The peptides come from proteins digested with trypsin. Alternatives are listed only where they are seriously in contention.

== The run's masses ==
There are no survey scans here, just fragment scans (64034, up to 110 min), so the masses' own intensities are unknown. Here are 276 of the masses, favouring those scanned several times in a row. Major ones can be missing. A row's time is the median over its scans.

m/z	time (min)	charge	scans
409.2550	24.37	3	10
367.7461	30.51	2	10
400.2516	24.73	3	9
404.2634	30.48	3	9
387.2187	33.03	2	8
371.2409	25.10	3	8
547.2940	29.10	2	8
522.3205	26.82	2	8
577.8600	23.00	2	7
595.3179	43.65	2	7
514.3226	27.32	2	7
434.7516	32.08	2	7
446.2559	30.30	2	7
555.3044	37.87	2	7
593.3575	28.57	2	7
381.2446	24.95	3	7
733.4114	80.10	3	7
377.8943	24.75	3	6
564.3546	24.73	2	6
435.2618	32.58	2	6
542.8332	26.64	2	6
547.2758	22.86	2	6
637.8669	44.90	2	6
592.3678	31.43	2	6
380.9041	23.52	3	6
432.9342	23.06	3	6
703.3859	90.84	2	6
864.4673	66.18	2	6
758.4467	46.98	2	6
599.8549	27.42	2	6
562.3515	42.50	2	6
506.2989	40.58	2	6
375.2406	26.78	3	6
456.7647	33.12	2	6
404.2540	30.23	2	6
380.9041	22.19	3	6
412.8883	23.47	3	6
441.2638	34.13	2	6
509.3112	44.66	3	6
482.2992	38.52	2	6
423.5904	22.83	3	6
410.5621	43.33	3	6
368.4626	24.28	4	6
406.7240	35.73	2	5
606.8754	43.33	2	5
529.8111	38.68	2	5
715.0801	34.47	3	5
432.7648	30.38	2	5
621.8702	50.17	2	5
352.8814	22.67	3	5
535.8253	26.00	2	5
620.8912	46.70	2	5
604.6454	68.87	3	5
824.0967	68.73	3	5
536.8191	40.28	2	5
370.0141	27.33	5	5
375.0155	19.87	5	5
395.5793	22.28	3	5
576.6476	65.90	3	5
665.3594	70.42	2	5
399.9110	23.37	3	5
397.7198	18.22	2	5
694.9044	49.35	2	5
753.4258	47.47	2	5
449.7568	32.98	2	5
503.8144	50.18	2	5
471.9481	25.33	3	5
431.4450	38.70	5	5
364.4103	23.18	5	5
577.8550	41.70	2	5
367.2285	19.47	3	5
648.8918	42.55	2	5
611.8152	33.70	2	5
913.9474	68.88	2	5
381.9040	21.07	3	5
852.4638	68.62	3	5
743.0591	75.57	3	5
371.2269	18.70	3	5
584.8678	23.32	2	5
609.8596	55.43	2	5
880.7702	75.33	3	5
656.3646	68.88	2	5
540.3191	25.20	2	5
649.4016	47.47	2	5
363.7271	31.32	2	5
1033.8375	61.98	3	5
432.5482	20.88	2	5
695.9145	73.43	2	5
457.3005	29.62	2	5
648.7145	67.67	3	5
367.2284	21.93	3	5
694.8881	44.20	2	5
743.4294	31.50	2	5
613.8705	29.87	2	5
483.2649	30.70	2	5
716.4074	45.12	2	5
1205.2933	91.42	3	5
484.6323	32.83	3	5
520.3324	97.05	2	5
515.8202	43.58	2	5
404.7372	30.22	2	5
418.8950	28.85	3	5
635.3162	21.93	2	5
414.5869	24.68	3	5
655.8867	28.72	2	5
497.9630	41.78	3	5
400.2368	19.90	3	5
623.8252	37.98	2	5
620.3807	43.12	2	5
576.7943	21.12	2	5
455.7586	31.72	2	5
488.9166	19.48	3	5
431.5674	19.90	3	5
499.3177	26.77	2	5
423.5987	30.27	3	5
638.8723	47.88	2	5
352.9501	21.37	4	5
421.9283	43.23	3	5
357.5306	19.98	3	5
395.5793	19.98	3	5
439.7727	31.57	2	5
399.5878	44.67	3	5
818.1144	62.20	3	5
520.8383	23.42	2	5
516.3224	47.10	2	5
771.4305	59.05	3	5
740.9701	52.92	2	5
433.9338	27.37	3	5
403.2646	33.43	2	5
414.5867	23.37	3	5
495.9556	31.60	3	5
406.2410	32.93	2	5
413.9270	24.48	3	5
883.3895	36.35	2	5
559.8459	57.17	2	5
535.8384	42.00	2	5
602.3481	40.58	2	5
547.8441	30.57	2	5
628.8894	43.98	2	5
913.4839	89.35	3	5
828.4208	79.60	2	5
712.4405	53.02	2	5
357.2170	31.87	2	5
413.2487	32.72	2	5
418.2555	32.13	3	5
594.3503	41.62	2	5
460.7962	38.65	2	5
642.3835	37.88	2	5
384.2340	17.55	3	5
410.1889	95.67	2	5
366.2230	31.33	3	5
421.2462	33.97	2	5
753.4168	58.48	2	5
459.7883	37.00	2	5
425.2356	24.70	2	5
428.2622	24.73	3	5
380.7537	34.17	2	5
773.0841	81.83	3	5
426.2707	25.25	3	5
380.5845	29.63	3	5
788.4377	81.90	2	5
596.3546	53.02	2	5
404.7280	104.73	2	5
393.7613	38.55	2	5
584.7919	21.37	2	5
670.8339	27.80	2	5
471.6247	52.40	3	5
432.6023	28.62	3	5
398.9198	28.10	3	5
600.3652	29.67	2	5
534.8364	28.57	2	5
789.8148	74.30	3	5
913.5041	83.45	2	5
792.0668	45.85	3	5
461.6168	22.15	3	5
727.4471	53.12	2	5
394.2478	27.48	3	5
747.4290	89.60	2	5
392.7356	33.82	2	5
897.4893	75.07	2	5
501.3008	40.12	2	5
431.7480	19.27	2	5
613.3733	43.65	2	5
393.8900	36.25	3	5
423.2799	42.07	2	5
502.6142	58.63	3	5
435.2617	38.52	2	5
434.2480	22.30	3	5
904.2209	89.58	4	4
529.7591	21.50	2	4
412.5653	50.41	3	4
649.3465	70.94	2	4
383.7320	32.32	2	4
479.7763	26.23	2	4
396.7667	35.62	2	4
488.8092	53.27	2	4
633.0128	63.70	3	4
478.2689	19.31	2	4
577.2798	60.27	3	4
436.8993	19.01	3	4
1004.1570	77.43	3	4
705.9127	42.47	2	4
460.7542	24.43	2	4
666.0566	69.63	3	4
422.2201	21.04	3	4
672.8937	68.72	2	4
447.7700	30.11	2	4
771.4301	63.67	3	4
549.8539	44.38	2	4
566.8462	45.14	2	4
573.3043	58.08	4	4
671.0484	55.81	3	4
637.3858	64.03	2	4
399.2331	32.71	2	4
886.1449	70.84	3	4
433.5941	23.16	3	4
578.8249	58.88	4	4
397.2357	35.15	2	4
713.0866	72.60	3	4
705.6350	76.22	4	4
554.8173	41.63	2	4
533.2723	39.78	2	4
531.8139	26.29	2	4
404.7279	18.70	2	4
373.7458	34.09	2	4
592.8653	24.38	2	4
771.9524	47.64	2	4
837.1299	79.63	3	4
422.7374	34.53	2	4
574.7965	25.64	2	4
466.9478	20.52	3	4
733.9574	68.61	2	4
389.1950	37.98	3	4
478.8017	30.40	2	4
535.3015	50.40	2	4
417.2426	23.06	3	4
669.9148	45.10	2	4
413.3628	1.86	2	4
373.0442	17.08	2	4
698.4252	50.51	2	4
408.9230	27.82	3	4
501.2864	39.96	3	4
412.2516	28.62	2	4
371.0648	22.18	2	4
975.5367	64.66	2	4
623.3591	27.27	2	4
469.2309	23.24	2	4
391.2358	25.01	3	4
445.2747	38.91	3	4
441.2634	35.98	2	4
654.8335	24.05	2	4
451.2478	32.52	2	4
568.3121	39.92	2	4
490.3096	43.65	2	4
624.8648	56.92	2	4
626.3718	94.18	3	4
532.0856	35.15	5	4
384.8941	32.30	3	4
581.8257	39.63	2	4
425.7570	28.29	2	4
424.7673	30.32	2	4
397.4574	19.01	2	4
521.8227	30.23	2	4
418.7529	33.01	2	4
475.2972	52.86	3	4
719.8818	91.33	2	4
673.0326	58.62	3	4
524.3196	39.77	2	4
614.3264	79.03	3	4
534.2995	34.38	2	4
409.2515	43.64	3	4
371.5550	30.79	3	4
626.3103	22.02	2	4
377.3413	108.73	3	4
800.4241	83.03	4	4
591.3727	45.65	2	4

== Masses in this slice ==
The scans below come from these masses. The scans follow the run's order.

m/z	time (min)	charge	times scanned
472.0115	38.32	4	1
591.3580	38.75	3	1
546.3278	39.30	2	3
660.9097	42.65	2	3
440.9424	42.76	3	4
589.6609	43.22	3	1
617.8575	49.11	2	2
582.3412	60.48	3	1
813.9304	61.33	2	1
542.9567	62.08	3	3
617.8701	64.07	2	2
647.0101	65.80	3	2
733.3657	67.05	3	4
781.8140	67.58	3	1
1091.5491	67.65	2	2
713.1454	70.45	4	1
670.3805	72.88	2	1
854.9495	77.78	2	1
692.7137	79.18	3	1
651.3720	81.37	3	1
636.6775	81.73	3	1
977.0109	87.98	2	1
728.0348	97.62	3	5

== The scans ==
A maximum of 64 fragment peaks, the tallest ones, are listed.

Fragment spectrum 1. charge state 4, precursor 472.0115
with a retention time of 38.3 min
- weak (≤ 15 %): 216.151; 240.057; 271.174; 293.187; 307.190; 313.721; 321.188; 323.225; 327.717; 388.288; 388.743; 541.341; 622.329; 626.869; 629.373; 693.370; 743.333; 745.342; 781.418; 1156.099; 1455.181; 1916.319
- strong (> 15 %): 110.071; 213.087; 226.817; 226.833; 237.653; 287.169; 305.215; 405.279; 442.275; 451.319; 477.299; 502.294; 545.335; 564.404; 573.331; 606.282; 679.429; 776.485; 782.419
Fragment matches: nothing assigned
Shortlist: not identified

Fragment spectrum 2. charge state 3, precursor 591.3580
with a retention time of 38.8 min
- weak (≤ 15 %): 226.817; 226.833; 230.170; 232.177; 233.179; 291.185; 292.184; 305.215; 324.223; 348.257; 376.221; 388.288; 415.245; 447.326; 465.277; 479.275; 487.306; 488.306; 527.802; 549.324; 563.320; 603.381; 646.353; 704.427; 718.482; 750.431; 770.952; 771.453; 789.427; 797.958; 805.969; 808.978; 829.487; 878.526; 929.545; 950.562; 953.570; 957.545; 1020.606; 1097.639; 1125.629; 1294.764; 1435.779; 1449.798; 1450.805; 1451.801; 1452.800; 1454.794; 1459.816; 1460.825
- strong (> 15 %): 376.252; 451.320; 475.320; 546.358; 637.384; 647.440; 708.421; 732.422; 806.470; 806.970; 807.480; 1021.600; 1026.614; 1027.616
Fragment matches: 451.32 = y1 | 647.44 = y3 | 324.22 = y3^2 | 718.48 = y4 | 376.25 = b1 | 829.49 = b5 | 415.25 = b5^2 | 957.55 = b6 | 479.28 = b6^2 | 527.80 = b7^2 | 1125.63 = b8 | 563.32 = b8^2 | 348.26 = a1 | 929.55 = a6 | 1097.64 = a8 | 305.22 = whole tag
Shortlist: {"(tmtpro)-ARPAEQPAPVK(tmtpro)": 0.95}

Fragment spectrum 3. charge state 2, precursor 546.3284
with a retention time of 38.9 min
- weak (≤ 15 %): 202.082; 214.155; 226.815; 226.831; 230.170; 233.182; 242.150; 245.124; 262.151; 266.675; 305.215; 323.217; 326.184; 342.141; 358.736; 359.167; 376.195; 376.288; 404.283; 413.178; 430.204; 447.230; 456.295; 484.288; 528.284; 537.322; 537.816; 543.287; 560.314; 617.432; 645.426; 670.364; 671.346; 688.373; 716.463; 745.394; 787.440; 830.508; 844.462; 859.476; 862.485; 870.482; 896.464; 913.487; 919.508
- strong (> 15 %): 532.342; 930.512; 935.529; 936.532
Fragment matches: 262.15 = y2 | 376.20 = y3 | 447.23 = y4 | 560.31 = y5 | 688.37 = y6 | 404.28 = b1 | 532.34 = b2 | 645.43 = b3 | 716.46 = b4 | 830.51 = b5 | 245.12 = y2-17 | 359.17 = y3-17 | 430.20 = y4-17 | 543.29 = y5-17 | 670.36 = y6-18 | 671.35 = y6-17 | 376.29 = a1 | 617.43 = a3 | 537.32 = prec-18^2 | 537.82 = prec-17^2 | 305.22 = whole tag
Shortlist: {"(tmtpro)-VQIANSR": 0.99}

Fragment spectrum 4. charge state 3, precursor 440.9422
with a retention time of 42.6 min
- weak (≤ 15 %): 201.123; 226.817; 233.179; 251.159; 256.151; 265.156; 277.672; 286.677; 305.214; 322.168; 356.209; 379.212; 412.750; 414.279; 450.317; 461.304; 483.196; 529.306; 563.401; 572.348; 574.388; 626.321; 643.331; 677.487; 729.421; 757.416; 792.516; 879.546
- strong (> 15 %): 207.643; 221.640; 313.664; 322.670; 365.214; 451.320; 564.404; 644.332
Fragment matches: 451.32 = y1 | 564.40 = y2 | 677.49 = y3 | 574.39 = y7^2 | 644.33 = b5 | 322.67 = b5^2 | 757.42 = b6 | 379.21 = b6^2 | 626.32 = b5-18 | 313.66 = b5-18^2 | 729.42 = a6 | 305.21 = whole tag
Shortlist: {"(ac)-MRRSALLK(tmtpro)": 0.95}

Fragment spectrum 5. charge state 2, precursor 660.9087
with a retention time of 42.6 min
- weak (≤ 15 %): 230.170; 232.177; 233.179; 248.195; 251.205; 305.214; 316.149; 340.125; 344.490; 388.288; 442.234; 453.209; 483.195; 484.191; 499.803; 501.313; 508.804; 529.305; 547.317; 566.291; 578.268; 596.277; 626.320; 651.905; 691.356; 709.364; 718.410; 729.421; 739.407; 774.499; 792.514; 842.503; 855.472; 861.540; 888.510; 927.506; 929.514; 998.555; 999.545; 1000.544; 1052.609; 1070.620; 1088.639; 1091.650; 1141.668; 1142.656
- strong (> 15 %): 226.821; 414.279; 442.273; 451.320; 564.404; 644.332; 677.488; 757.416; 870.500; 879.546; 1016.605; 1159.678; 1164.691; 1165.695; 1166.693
The same neutral mass as scan 4, at another charge and at about the same time. Recurring here: scan 4's b5, b6, y1, y2 and y3.
Fragment matches: 451.32 = y1 | 564.40 = y2 | 677.49 = y3 | 644.33 = b5 | 757.42 = b6 | 870.50 = b7 | 626.32 = b5-18 | 739.41 = b6-18 | 729.42 = a6 | 842.50 = a7 | 651.91 = prec-18^2 | 305.21 = whole tag
Shortlist: {"(ac)-MRRSALLK(tmtpro)": 0.85}

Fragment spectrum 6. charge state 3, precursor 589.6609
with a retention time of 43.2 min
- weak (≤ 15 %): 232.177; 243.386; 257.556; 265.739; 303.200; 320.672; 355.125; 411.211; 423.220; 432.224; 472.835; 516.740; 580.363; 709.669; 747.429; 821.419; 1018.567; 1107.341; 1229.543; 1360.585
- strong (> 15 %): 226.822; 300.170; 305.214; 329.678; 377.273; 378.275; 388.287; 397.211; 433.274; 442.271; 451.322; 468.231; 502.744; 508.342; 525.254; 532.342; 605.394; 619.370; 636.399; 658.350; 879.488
Fragment matches: 451.32 = y1 | 508.34 = y2 | 605.39 = y3 | 303.20 = y3^2 | 442.27 = b1 | 658.35 = b3 | 329.68 = b3^2 | 821.42 = b4 | 411.21 = b4^2 | 468.23 = b5^2 | 525.25 = b6^2 | 320.67 = b3-18^2 | 516.74 = b6-17^2 | 305.21 = whole tag
Shortlist: {"(tmtpro)-HSEYNNIPGK(tmtpro)": 0.99}

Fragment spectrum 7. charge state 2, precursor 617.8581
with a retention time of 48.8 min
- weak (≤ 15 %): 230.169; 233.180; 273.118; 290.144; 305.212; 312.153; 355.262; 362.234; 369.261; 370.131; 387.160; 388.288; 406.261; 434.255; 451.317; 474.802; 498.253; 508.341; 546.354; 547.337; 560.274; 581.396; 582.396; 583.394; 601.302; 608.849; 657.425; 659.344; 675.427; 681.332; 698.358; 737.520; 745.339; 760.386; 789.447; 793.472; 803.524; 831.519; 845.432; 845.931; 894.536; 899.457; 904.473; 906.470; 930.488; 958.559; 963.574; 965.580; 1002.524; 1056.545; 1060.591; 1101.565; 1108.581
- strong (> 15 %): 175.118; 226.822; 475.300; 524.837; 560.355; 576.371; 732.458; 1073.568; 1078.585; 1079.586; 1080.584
Fragment matches: 175.12 = y1 | 290.14 = y2 | 560.27 = y5 | 659.34 = y6 | 760.39 = y7 | 362.23 = b1 | 576.37 = b3 | 675.43 = b4 | 732.46 = b5 | 831.52 = b6 | 1060.59 = b8 | 273.12 = y2-17 | 387.16 = y3-17 | 657.43 = b4-18 | 803.52 = a6 | 608.85 = prec-18^2 | 305.21 = whole tag
Shortlist: {"(tmtpro)-GLTVGVNDR": 0.99}

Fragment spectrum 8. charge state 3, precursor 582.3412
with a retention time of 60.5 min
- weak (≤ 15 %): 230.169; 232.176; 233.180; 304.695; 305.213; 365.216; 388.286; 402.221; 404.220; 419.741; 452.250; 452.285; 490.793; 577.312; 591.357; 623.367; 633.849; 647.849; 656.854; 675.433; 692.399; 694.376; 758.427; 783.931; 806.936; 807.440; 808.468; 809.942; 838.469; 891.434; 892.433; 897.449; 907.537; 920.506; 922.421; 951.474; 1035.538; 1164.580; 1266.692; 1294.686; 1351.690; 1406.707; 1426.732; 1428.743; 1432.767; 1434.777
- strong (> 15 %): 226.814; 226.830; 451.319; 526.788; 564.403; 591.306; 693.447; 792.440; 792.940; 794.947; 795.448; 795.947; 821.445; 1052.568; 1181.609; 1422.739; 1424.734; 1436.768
Fragment matches: 451.32 = y1 | 564.40 = y2 | 693.45 = y3 | 808.47 = y4 | 907.54 = y5 | 452.29 = b1 | 304.70 = b2^2 | 838.47 = b4 | 419.74 = b4^2 | 1052.57 = b6 | 526.79 = b6^2 | 1181.61 = b7 | 591.31 = b7^2 | 1294.69 = b8 | 647.85 = b8^2 | 675.43 = y3-18 | 591.36 = b2-17 | 692.40 = b3-17 | 821.45 = b4-17 | 920.51 = b5-17 | 1035.54 = b6-17 | 1164.58 = b7-17 | 1266.69 = a8 | 305.21 = whole tag
Shortlist: {"(tmtpro)-FRTEVDELK(tmtpro)": 0.99}

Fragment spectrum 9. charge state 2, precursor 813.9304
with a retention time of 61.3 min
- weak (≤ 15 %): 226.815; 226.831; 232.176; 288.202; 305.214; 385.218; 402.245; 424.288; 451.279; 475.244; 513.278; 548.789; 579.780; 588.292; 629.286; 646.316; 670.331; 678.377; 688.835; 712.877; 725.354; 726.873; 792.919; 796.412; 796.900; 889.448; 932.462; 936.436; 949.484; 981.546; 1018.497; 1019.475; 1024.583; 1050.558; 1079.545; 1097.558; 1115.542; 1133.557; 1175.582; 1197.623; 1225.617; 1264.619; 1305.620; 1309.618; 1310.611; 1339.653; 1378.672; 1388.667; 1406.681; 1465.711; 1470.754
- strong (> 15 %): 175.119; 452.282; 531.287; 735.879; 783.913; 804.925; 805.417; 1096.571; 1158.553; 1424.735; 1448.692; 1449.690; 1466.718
Fragment matches: 175.12 = y1 | 288.20 = y2 | 402.25 = y3 | 531.29 = y4 | 646.32 = y5 | 949.48 = y7 | 475.24 = y7^2 | 1175.58 = y9 | 588.29 = y9^2 | 452.28 = b1 | 678.38 = b3 | 981.55 = b5 | 1096.57 = b6 | 548.79 = b6^2 | 1225.62 = b7 | 1339.65 = b8 | 670.33 = b8^2 | 726.87 = b9^2 | 385.22 = y3-17 | 513.28 = y4-18 | 629.29 = y5-17 | 932.46 = y7-17 | 1158.55 = y9-17 | 579.78 = y9-17^2 | 1079.55 = b6-17 | 424.29 = a1 | 1197.62 = a7 | 804.93 = prec-18^2 | 805.42 = prec-17^2 | 305.21 = whole tag
Shortlist: {"(tmtpro)-FPEFRDENIR": 0.99}

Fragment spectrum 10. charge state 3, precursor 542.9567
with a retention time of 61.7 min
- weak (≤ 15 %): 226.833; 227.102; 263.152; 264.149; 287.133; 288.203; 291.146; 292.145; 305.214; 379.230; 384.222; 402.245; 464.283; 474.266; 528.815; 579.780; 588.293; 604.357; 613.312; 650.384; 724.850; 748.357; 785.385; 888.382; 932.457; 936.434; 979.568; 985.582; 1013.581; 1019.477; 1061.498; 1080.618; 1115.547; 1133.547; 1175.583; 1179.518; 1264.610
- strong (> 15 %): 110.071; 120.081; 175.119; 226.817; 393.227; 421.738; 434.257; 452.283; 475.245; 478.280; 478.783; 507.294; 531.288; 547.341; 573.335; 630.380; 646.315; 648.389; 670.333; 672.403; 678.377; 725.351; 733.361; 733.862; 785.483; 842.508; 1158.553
Same neutral mass as scan 9, at another charge and at about the same time. Recurring here: scan 9's y1, y2, y3, y4, y5, y7^2, y9 and y9^2.
Fragment matches: 175.12 = y1 | 288.20 = y2 | 402.25 = y3 | 531.29 = y4 | 646.32 = y5 | 475.25 = y7^2 | 1175.58 = y9 | 588.29 = y9^2 | 452.28 = b1 | 678.38 = b3 | 613.31 = b7^2 | 670.33 = b8^2 | 785.39 = y6-17 | 932.46 = y7-17 | 1061.50 = y8-17 | 1158.55 = y9-17 | 579.78 = y9-17^2 | 650.38 = a3 | 120.08 = immonium F | 305.21 = whole tag
Shortlist: {"(tmtpro)-FPEFRDENIR": 0.99}
Likely also present: (tmtpro)-EITHGLVVGIER, charge 3, m/z 542.99; its peaks: 474.27 = y4 | 547.34 = b2 | 573.34 = y5 | 648.39 = b3 | 672.40 = y6 | 785.48 = y7 | 842.51 = y8 | 979.57 = y9 | 1080.62 = y10

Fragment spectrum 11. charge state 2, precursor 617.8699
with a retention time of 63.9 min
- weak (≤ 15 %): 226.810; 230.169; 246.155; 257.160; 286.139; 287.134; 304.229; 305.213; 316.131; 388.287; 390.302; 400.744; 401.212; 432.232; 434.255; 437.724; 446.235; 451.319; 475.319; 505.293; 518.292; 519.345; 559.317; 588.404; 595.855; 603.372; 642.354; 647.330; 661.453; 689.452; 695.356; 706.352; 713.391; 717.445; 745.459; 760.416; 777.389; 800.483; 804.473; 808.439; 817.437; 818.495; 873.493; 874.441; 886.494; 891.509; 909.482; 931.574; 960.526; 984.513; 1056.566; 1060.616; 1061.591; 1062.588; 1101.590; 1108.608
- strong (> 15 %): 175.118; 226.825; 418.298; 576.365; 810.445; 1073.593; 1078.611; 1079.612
Fragment matches: 175.12 = y1 | 518.29 = y4 | 647.33 = y5 | 760.42 = y6 | 817.44 = y7 | 418.30 = b1 | 475.32 = b2 | 588.40 = b3 | 717.45 = b4 | 818.50 = b5 | 931.57 = b6 | 1060.62 = b7 | 287.13 = y2-17 | 800.48 = b5-18 | 390.30 = a1 | 689.45 = a4 | 305.21 = whole tag
Shortlist: {"(tmtpro)-LGLETIER": 0.99}

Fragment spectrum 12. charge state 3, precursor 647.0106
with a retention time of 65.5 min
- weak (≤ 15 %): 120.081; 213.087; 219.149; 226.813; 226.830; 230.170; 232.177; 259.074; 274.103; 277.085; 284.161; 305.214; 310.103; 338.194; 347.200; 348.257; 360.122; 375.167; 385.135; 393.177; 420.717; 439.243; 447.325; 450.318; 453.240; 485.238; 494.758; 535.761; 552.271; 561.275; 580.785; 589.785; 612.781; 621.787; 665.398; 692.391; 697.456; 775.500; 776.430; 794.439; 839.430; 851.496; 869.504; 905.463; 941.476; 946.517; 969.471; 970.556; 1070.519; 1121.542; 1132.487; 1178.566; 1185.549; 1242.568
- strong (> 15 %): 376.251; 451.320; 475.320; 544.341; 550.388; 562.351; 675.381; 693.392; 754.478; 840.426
Fragment matches: 451.32 = y1 | 550.39 = y2 | 697.46 = y3 | 754.48 = y4 | 869.50 = y5 | 970.56 = y6 | 376.25 = b1 | 475.32 = b2 | 562.35 = b3 | 693.39 = b4 | 840.43 = b5 | 969.47 = b6 | 1070.52 = b7 | 1185.55 = b8 | 1242.57 = b9 | 851.50 = y5-18 | 544.34 = b3-18 | 675.38 = b4-18 | 776.43 = b5-64 | 1121.54 = b8-64 | 1178.57 = b9-64 | 348.26 = a1 | 447.33 = a2 | 665.40 = a4 | 941.48 = a6 | 259.07 = int M(ox)E-18 | 274.10 = int TDG | 277.09 = int M(ox)E | 120.08 = immonium F | 305.21 = whole tag
Shortlist: {"(tmtpro)-AVSMM(ox)ETDGFVK(tmtpro)": 0.99}

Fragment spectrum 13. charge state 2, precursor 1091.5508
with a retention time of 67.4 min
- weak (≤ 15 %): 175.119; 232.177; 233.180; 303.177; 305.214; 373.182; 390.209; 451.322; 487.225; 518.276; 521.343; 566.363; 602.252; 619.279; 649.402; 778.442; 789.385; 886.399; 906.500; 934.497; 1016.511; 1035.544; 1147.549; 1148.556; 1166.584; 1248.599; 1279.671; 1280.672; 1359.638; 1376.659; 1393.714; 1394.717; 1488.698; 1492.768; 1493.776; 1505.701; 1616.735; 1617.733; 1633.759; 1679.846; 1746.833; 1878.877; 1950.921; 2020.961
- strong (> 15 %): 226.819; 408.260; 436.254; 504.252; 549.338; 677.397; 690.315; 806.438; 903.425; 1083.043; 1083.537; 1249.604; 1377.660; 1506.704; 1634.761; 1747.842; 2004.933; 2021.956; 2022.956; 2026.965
Fragment matches: 175.12 = y1 | 303.18 = y3 | 390.21 = y4 | 504.25 = y5 | 619.28 = y6 | 690.32 = y7 | 789.39 = y8 | 903.43 = y9 | 1016.51 = y10 | 1147.55 = y11 | 1248.60 = y12 | 1376.66 = y13 | 1505.70 = y14 | 1633.76 = y15 | 1746.83 = y16 | 436.25 = b1 | 549.34 = b2 | 677.40 = b3 | 806.44 = b4 | 934.50 = b5 | 1035.54 = b6 | 1166.58 = b7 | 1279.67 = b8 | 1393.71 = b9 | 1492.77 = b10 | 373.18 = y4-17 | 487.23 = y5-17 | 602.25 = y6-17 | 886.40 = y9-17 | 1359.64 = y13-17 | 1616.74 = y15-17 | 408.26 = a1 | 521.34 = a2 | 649.40 = a3 | 778.44 = a4 | 906.50 = a5 | 1083.04 = prec-17^2 | 305.21 = whole tag | 1083.54 = prec-17^2+i | 1148.56 = y11+i | 1249.60 = y12+i | 1280.67 = b8+i | 1377.66 = y13+i | 1394.72 = b9+i | 1493.78 = b10+i | 1506.70 = y14+i | 1617.73 = y15-17+i
Shortlist: {"(tmtpro)-MIQEQTMLNVADNSGAR": 0.99}

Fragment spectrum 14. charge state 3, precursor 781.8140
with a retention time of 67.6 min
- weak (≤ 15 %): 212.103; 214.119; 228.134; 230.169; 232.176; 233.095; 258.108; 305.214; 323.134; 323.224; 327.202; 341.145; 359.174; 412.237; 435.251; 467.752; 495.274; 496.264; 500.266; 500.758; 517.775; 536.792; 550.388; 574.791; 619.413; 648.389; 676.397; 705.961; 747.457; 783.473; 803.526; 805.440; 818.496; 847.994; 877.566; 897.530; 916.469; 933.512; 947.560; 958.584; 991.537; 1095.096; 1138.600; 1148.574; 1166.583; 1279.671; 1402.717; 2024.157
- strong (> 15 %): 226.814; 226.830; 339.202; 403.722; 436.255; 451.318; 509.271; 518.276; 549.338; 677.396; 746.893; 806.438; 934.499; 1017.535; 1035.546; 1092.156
Fragment matches: 451.32 = y1 | 550.39 = y2 | 877.57 = y5 | 705.96 = y7^2 | 648.39 = b3 | 747.46 = b4 | 818.50 = b5 | 933.51 = b6 | 783.47 = b9^2 | 847.99 = b10^2 | 897.53 = b11^2 | 305.21 = whole tag
Shortlist: {"(tmtpro)-TEIVADK(tmtpro)TVEVVK(tmtpro)": 0.90}

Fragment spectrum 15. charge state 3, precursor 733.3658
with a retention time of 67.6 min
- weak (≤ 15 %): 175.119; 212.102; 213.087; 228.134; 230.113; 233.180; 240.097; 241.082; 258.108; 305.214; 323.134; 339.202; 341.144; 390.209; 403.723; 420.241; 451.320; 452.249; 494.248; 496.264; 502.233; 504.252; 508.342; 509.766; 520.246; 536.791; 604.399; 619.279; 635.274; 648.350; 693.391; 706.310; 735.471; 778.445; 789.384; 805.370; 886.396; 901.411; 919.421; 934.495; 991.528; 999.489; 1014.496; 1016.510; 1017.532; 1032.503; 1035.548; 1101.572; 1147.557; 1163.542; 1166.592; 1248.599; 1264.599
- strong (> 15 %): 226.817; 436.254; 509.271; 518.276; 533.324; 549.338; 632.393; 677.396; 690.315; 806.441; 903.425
Against scan 13, the neutral mass is about 15.99 Da heavier. Shared peaks include scan 13's y1, y4, y5, y6, y7, y8, y9 and y10. Shifted by that mass: that scan's y11 to 1163.54, y12 to 1264.60.
Fragment matches: 175.12 = y1 | 390.21 = y4 | 504.25 = y5 | 619.28 = y6 | 690.32 = y7 | 789.38 = y8 | 903.43 = y9 | 1016.51 = y10 | 1163.54 = y11 | 1264.60 = y12 | 436.25 = b1 | 549.34 = b2 | 677.40 = b3 | 806.44 = b4 | 934.50 = b5 | 1035.55 = b6 | 886.40 = y9-17 | 999.49 = y10-17 | 1017.53 = b6-18 | 778.45 = a4 | 305.21 = whole tag
Shortlist: {"(tmtpro)-MIQEQTM(ox)LNVADNSGAR": 0.99}

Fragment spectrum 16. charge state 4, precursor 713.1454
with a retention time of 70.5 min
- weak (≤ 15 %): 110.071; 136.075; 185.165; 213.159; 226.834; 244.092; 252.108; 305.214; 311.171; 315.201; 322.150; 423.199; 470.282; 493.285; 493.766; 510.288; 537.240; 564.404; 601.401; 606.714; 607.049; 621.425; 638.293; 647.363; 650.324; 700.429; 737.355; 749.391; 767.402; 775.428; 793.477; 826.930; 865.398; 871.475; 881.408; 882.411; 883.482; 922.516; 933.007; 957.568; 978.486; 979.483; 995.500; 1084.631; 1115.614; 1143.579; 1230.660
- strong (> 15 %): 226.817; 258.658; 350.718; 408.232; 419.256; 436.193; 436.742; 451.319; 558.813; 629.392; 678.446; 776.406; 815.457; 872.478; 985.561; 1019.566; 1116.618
Fragment matches: 451.32 = y1 | 564.40 = y2 | 621.43 = y3 | 678.45 = y4 | 793.48 = y5 | 922.52 = y6 | 1019.57 = y7 | 510.29 = y7^2 | 1116.62 = y8 | 558.81 = y8^2 | 1230.66 = y9 | 776.41 = y12^2 | 826.93 = y13^2 | 933.01 = y15^2 | 419.26 = b2 | 629.39 = b4 | 700.43 = b5 | 815.46 = b6 | 872.48 = b7 | 985.56 = b8 | 1084.63 = b9 | 1143.58 = b21^2 | 767.40 = y12-18^2 | 601.40 = a4 | 957.57 = a8 | 185.17 = int IV-28 | 213.16 = int IV | 244.09 = int ADG | 252.11 = int HN | 322.15 = int PSH | 423.20 = int TPSH | 436.19 = int PSHN | 110.07 = immonium H | 305.21 = whole tag
Shortlist: {"(tmtpro)-GGPLADGIVITPSHNPPEDGGIK(tmtpro)": 0.99}

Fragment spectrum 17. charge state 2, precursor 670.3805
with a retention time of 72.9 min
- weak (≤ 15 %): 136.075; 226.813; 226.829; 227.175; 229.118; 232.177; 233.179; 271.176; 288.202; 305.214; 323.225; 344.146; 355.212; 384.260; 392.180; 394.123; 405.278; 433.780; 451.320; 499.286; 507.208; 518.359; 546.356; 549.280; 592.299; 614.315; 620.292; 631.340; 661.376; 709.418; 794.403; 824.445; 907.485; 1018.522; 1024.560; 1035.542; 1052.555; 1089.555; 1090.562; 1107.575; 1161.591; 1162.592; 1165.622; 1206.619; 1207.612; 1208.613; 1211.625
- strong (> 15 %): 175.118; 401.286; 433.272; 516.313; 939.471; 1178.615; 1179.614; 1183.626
Fragment matches: 175.12 = y1 | 288.20 = y2 | 401.29 = y3 | 516.31 = y4 | 631.34 = y5 | 794.40 = y6 | 907.49 = y7 | 433.27 = b1 | 546.36 = b2 | 709.42 = b3 | 824.45 = b4 | 939.47 = b5 | 1052.56 = b6 | 271.18 = y2-17 | 384.26 = y3-17 | 499.29 = y4-17 | 614.32 = y5-17 | 405.28 = a1 | 518.36 = a2 | 1024.56 = a6 | 661.38 = prec-18^2 | 227.18 = int LL | 229.12 = int DL | 344.15 = int DDL | 392.18 = int LYD | 394.12 = int YDD | 507.21 = int LYDD | 136.08 = immonium Y | 305.21 = whole tag
Shortlist: {"(tmtpro)-QLYDDLLR": 0.99}

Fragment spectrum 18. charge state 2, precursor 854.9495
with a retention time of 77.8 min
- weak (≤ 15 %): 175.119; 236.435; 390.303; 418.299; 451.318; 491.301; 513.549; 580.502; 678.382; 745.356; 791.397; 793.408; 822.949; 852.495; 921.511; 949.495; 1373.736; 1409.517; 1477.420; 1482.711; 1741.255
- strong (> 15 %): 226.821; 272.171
Fragment matches: 175.12 = y1 | 272.17 = y2 | 418.30 = b1 | 678.38 = b3 | 793.41 = b4 | 949.50 = b6 | 852.50 = y8-64 | 1373.74 = b10-64 | 390.30 = a1 | 822.95 = prec-64^2
Shortlist: {"(tmtpro)-LMEDGVLM(ox)IDPR": 0.99}

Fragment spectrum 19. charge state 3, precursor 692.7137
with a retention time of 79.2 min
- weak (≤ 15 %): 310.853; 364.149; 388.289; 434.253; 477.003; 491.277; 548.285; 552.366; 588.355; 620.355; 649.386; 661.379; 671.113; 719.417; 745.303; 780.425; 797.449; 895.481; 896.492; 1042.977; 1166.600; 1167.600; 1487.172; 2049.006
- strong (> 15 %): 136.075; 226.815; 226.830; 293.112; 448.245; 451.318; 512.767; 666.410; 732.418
Fragment matches: 451.32 = y1 | 552.37 = y2 | 666.41 = y3 | 797.45 = y4 | 491.28 = b2 | 661.38 = b4 | 732.42 = b5 | 895.48 = b6 | 1166.60 = b9 | 649.39 = y3-17 | 780.43 = y4-17 | 293.11 = int YE | 364.15 = int AYE | 136.08 = immonium Y | 896.49 = b6+i | 1167.60 = b9+i
Shortlist: {"(tmtpro)-GQ(deam)IGAYEAALMNTK(tmtpro)": 0.95}

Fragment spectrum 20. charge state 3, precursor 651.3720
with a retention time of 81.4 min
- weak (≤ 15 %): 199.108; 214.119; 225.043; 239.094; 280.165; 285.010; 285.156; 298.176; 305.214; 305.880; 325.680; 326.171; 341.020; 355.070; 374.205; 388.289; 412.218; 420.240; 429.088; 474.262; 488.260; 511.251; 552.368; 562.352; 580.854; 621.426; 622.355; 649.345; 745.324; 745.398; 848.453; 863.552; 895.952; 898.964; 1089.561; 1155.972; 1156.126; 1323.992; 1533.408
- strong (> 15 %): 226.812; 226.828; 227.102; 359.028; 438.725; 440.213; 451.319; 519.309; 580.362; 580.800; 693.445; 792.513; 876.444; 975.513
Fragment matches: 451.32 = y1 | 580.36 = y2 | 693.45 = y3 | 792.51 = y4 | 863.55 = y5 | 420.24 = b1 | 519.31 = b2 | 876.44 = b5 | 975.51 = b6 | 1089.56 = b7 | 562.35 = y2-18 | 622.36 = a3 | 848.45 = a5 | 199.11 = int PE-28 | 214.12 = int VN | 227.10 = int PE | 285.16 = int VNA | 326.17 = int PEV | 440.21 = int PEVN | 511.25 = int PEVNA | 305.21 = whole tag
Shortlist: {"(tmtpro)-DVMPEVNAVLEK(tmtpro)": 0.99}

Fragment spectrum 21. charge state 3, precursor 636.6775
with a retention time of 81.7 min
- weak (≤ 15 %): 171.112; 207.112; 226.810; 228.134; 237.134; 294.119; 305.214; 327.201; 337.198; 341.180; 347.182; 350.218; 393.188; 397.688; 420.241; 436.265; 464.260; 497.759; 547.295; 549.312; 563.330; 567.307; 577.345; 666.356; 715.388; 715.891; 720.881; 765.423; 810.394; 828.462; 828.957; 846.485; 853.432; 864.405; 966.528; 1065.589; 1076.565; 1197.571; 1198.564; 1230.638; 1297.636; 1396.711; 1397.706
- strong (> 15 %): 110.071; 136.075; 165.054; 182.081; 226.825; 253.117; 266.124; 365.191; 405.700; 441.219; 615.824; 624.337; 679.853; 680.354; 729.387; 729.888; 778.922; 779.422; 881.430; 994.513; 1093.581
Fragment matches: 182.08 = y1 | 253.12 = y2 | 420.24 = b1 | 567.31 = b2 | 810.39 = b4 | 881.43 = b5 | 994.51 = b6 | 1093.58 = b7 | 1230.64 = b8 | 615.82 = b8^2 | 679.85 = b9^2 | 729.39 = b10^2 | 778.92 = b11^2 | 828.46 = b12^2 | 864.41 = b5-17 | 1076.57 = b7-17 | 853.43 = a5 | 1065.59 = a7 | 171.11 = int VA | 228.13 = int QV | 237.13 = int VH | 266.12 = int HQ | 327.20 = int QVV | 350.22 = int LVH | 365.19 = int VHQ | 464.26 = int VHQV | 110.07 = immonium H | 136.08 = immonium Y | 305.21 = whole tag | 680.35 = b9^2+i | 729.89 = b10^2+i | 779.42 = b11^2+i | 828.96 = b12^2+i
Shortlist: {"(tmtpro)-DFNEALVHQVVVAY": 0.99}

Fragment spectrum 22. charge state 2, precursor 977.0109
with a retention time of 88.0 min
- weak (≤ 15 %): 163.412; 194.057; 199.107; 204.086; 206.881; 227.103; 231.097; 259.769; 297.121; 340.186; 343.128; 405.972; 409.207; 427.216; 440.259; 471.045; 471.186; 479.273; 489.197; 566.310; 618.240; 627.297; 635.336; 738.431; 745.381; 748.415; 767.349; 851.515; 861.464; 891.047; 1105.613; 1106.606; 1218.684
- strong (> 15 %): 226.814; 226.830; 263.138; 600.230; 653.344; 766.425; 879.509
Fragment matches: 263.14 = y2 | 479.27 = b2 | 566.31 = b3 | 653.34 = b4 | 766.43 = b5 | 879.51 = b6 | 1105.61 = b8 | 1218.68 = b9 | 635.34 = b4-18 | 748.42 = b5-18 | 738.43 = a5 | 851.52 = a6 | 199.11 = int PE-28 | 227.10 = int PE | 340.19 = int LPE | 427.22 = int PELS | 627.30 = int PELSAE
Shortlist: {"(tmtpro)-SSSSLLPELSAEANPF": 0.99}

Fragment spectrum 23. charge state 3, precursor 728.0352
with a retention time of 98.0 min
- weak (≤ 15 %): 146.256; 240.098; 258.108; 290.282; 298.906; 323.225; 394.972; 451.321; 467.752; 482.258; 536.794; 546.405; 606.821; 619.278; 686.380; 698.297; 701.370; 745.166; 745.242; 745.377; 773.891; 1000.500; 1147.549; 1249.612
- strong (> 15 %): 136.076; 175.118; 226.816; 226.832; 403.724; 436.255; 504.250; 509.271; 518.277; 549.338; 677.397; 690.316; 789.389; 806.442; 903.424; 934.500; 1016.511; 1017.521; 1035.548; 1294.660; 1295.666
The same neutral mass as scan 13, at another charge, but 31 min later. Recurring here: that scan's y1, y5, y6, y7, y8, y9, y10 and y11.
Fragment matches: 175.12 = y1 | 504.25 = y5 | 619.28 = y6 | 690.32 = y7 | 789.39 = y8 | 903.42 = y9 | 1016.51 = y10 | 1147.55 = y11 | 436.26 = b1 | 549.34 = b2 | 677.40 = b3 | 806.44 = b4 | 934.50 = b5 | 1035.55 = b6 | 1017.52 = b6-18 | 240.10 = int QE-18 | 258.11 = int QE
Shortlist: {"(tmtpro)-MIQEQTMLNVADNSGAR": 0.99}

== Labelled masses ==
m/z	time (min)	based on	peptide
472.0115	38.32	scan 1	unknown
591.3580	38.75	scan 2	(tmtpro)-ARPAEQPAPVK(tmtpro)
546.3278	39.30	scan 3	(tmtpro)-VQIANSR
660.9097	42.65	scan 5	(ac)-MRRSALLK(tmtpro)
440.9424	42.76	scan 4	(ac)-MRRSALLK(tmtpro)
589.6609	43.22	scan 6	(tmtpro)-HSEYNNIPGK(tmtpro)
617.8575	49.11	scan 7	(tmtpro)-GLTVGVNDR
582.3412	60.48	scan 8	(tmtpro)-FRTEVDELK(tmtpro)
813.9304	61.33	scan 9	(tmtpro)-FPEFRDENIR
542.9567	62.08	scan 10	(tmtpro)-FPEFRDENIR
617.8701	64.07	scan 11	(tmtpro)-LGLETIER
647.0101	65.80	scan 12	(tmtpro)-AVSMM(ox)ETDGFVK(tmtpro)
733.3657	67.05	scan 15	(tmtpro)-MIQEQTM(ox)LNVADNSGAR
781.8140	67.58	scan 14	(tmtpro)-TEIVADK(tmtpro)TVEVVK(tmtpro)
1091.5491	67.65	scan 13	(tmtpro)-MIQEQTMLNVADNSGAR
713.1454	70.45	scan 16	(tmtpro)-GGPLADGIVITPSHNPPEDGGIK(tmtpro)
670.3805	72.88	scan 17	(tmtpro)-QLYDDLLR
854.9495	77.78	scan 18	(tmtpro)-LMEDGVLM(ox)IDPR
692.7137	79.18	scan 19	(tmtpro)-GQ(deam)IGAYEAALMNTK(tmtpro)
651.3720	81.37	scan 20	(tmtpro)-DVMPEVNAVLEK(tmtpro)
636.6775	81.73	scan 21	(tmtpro)-DFNEALVHQVVVAY
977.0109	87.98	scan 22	(tmtpro)-SSSSLLPELSAEANPF
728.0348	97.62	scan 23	(tmtpro)-MIQEQTMLNVADNSGAR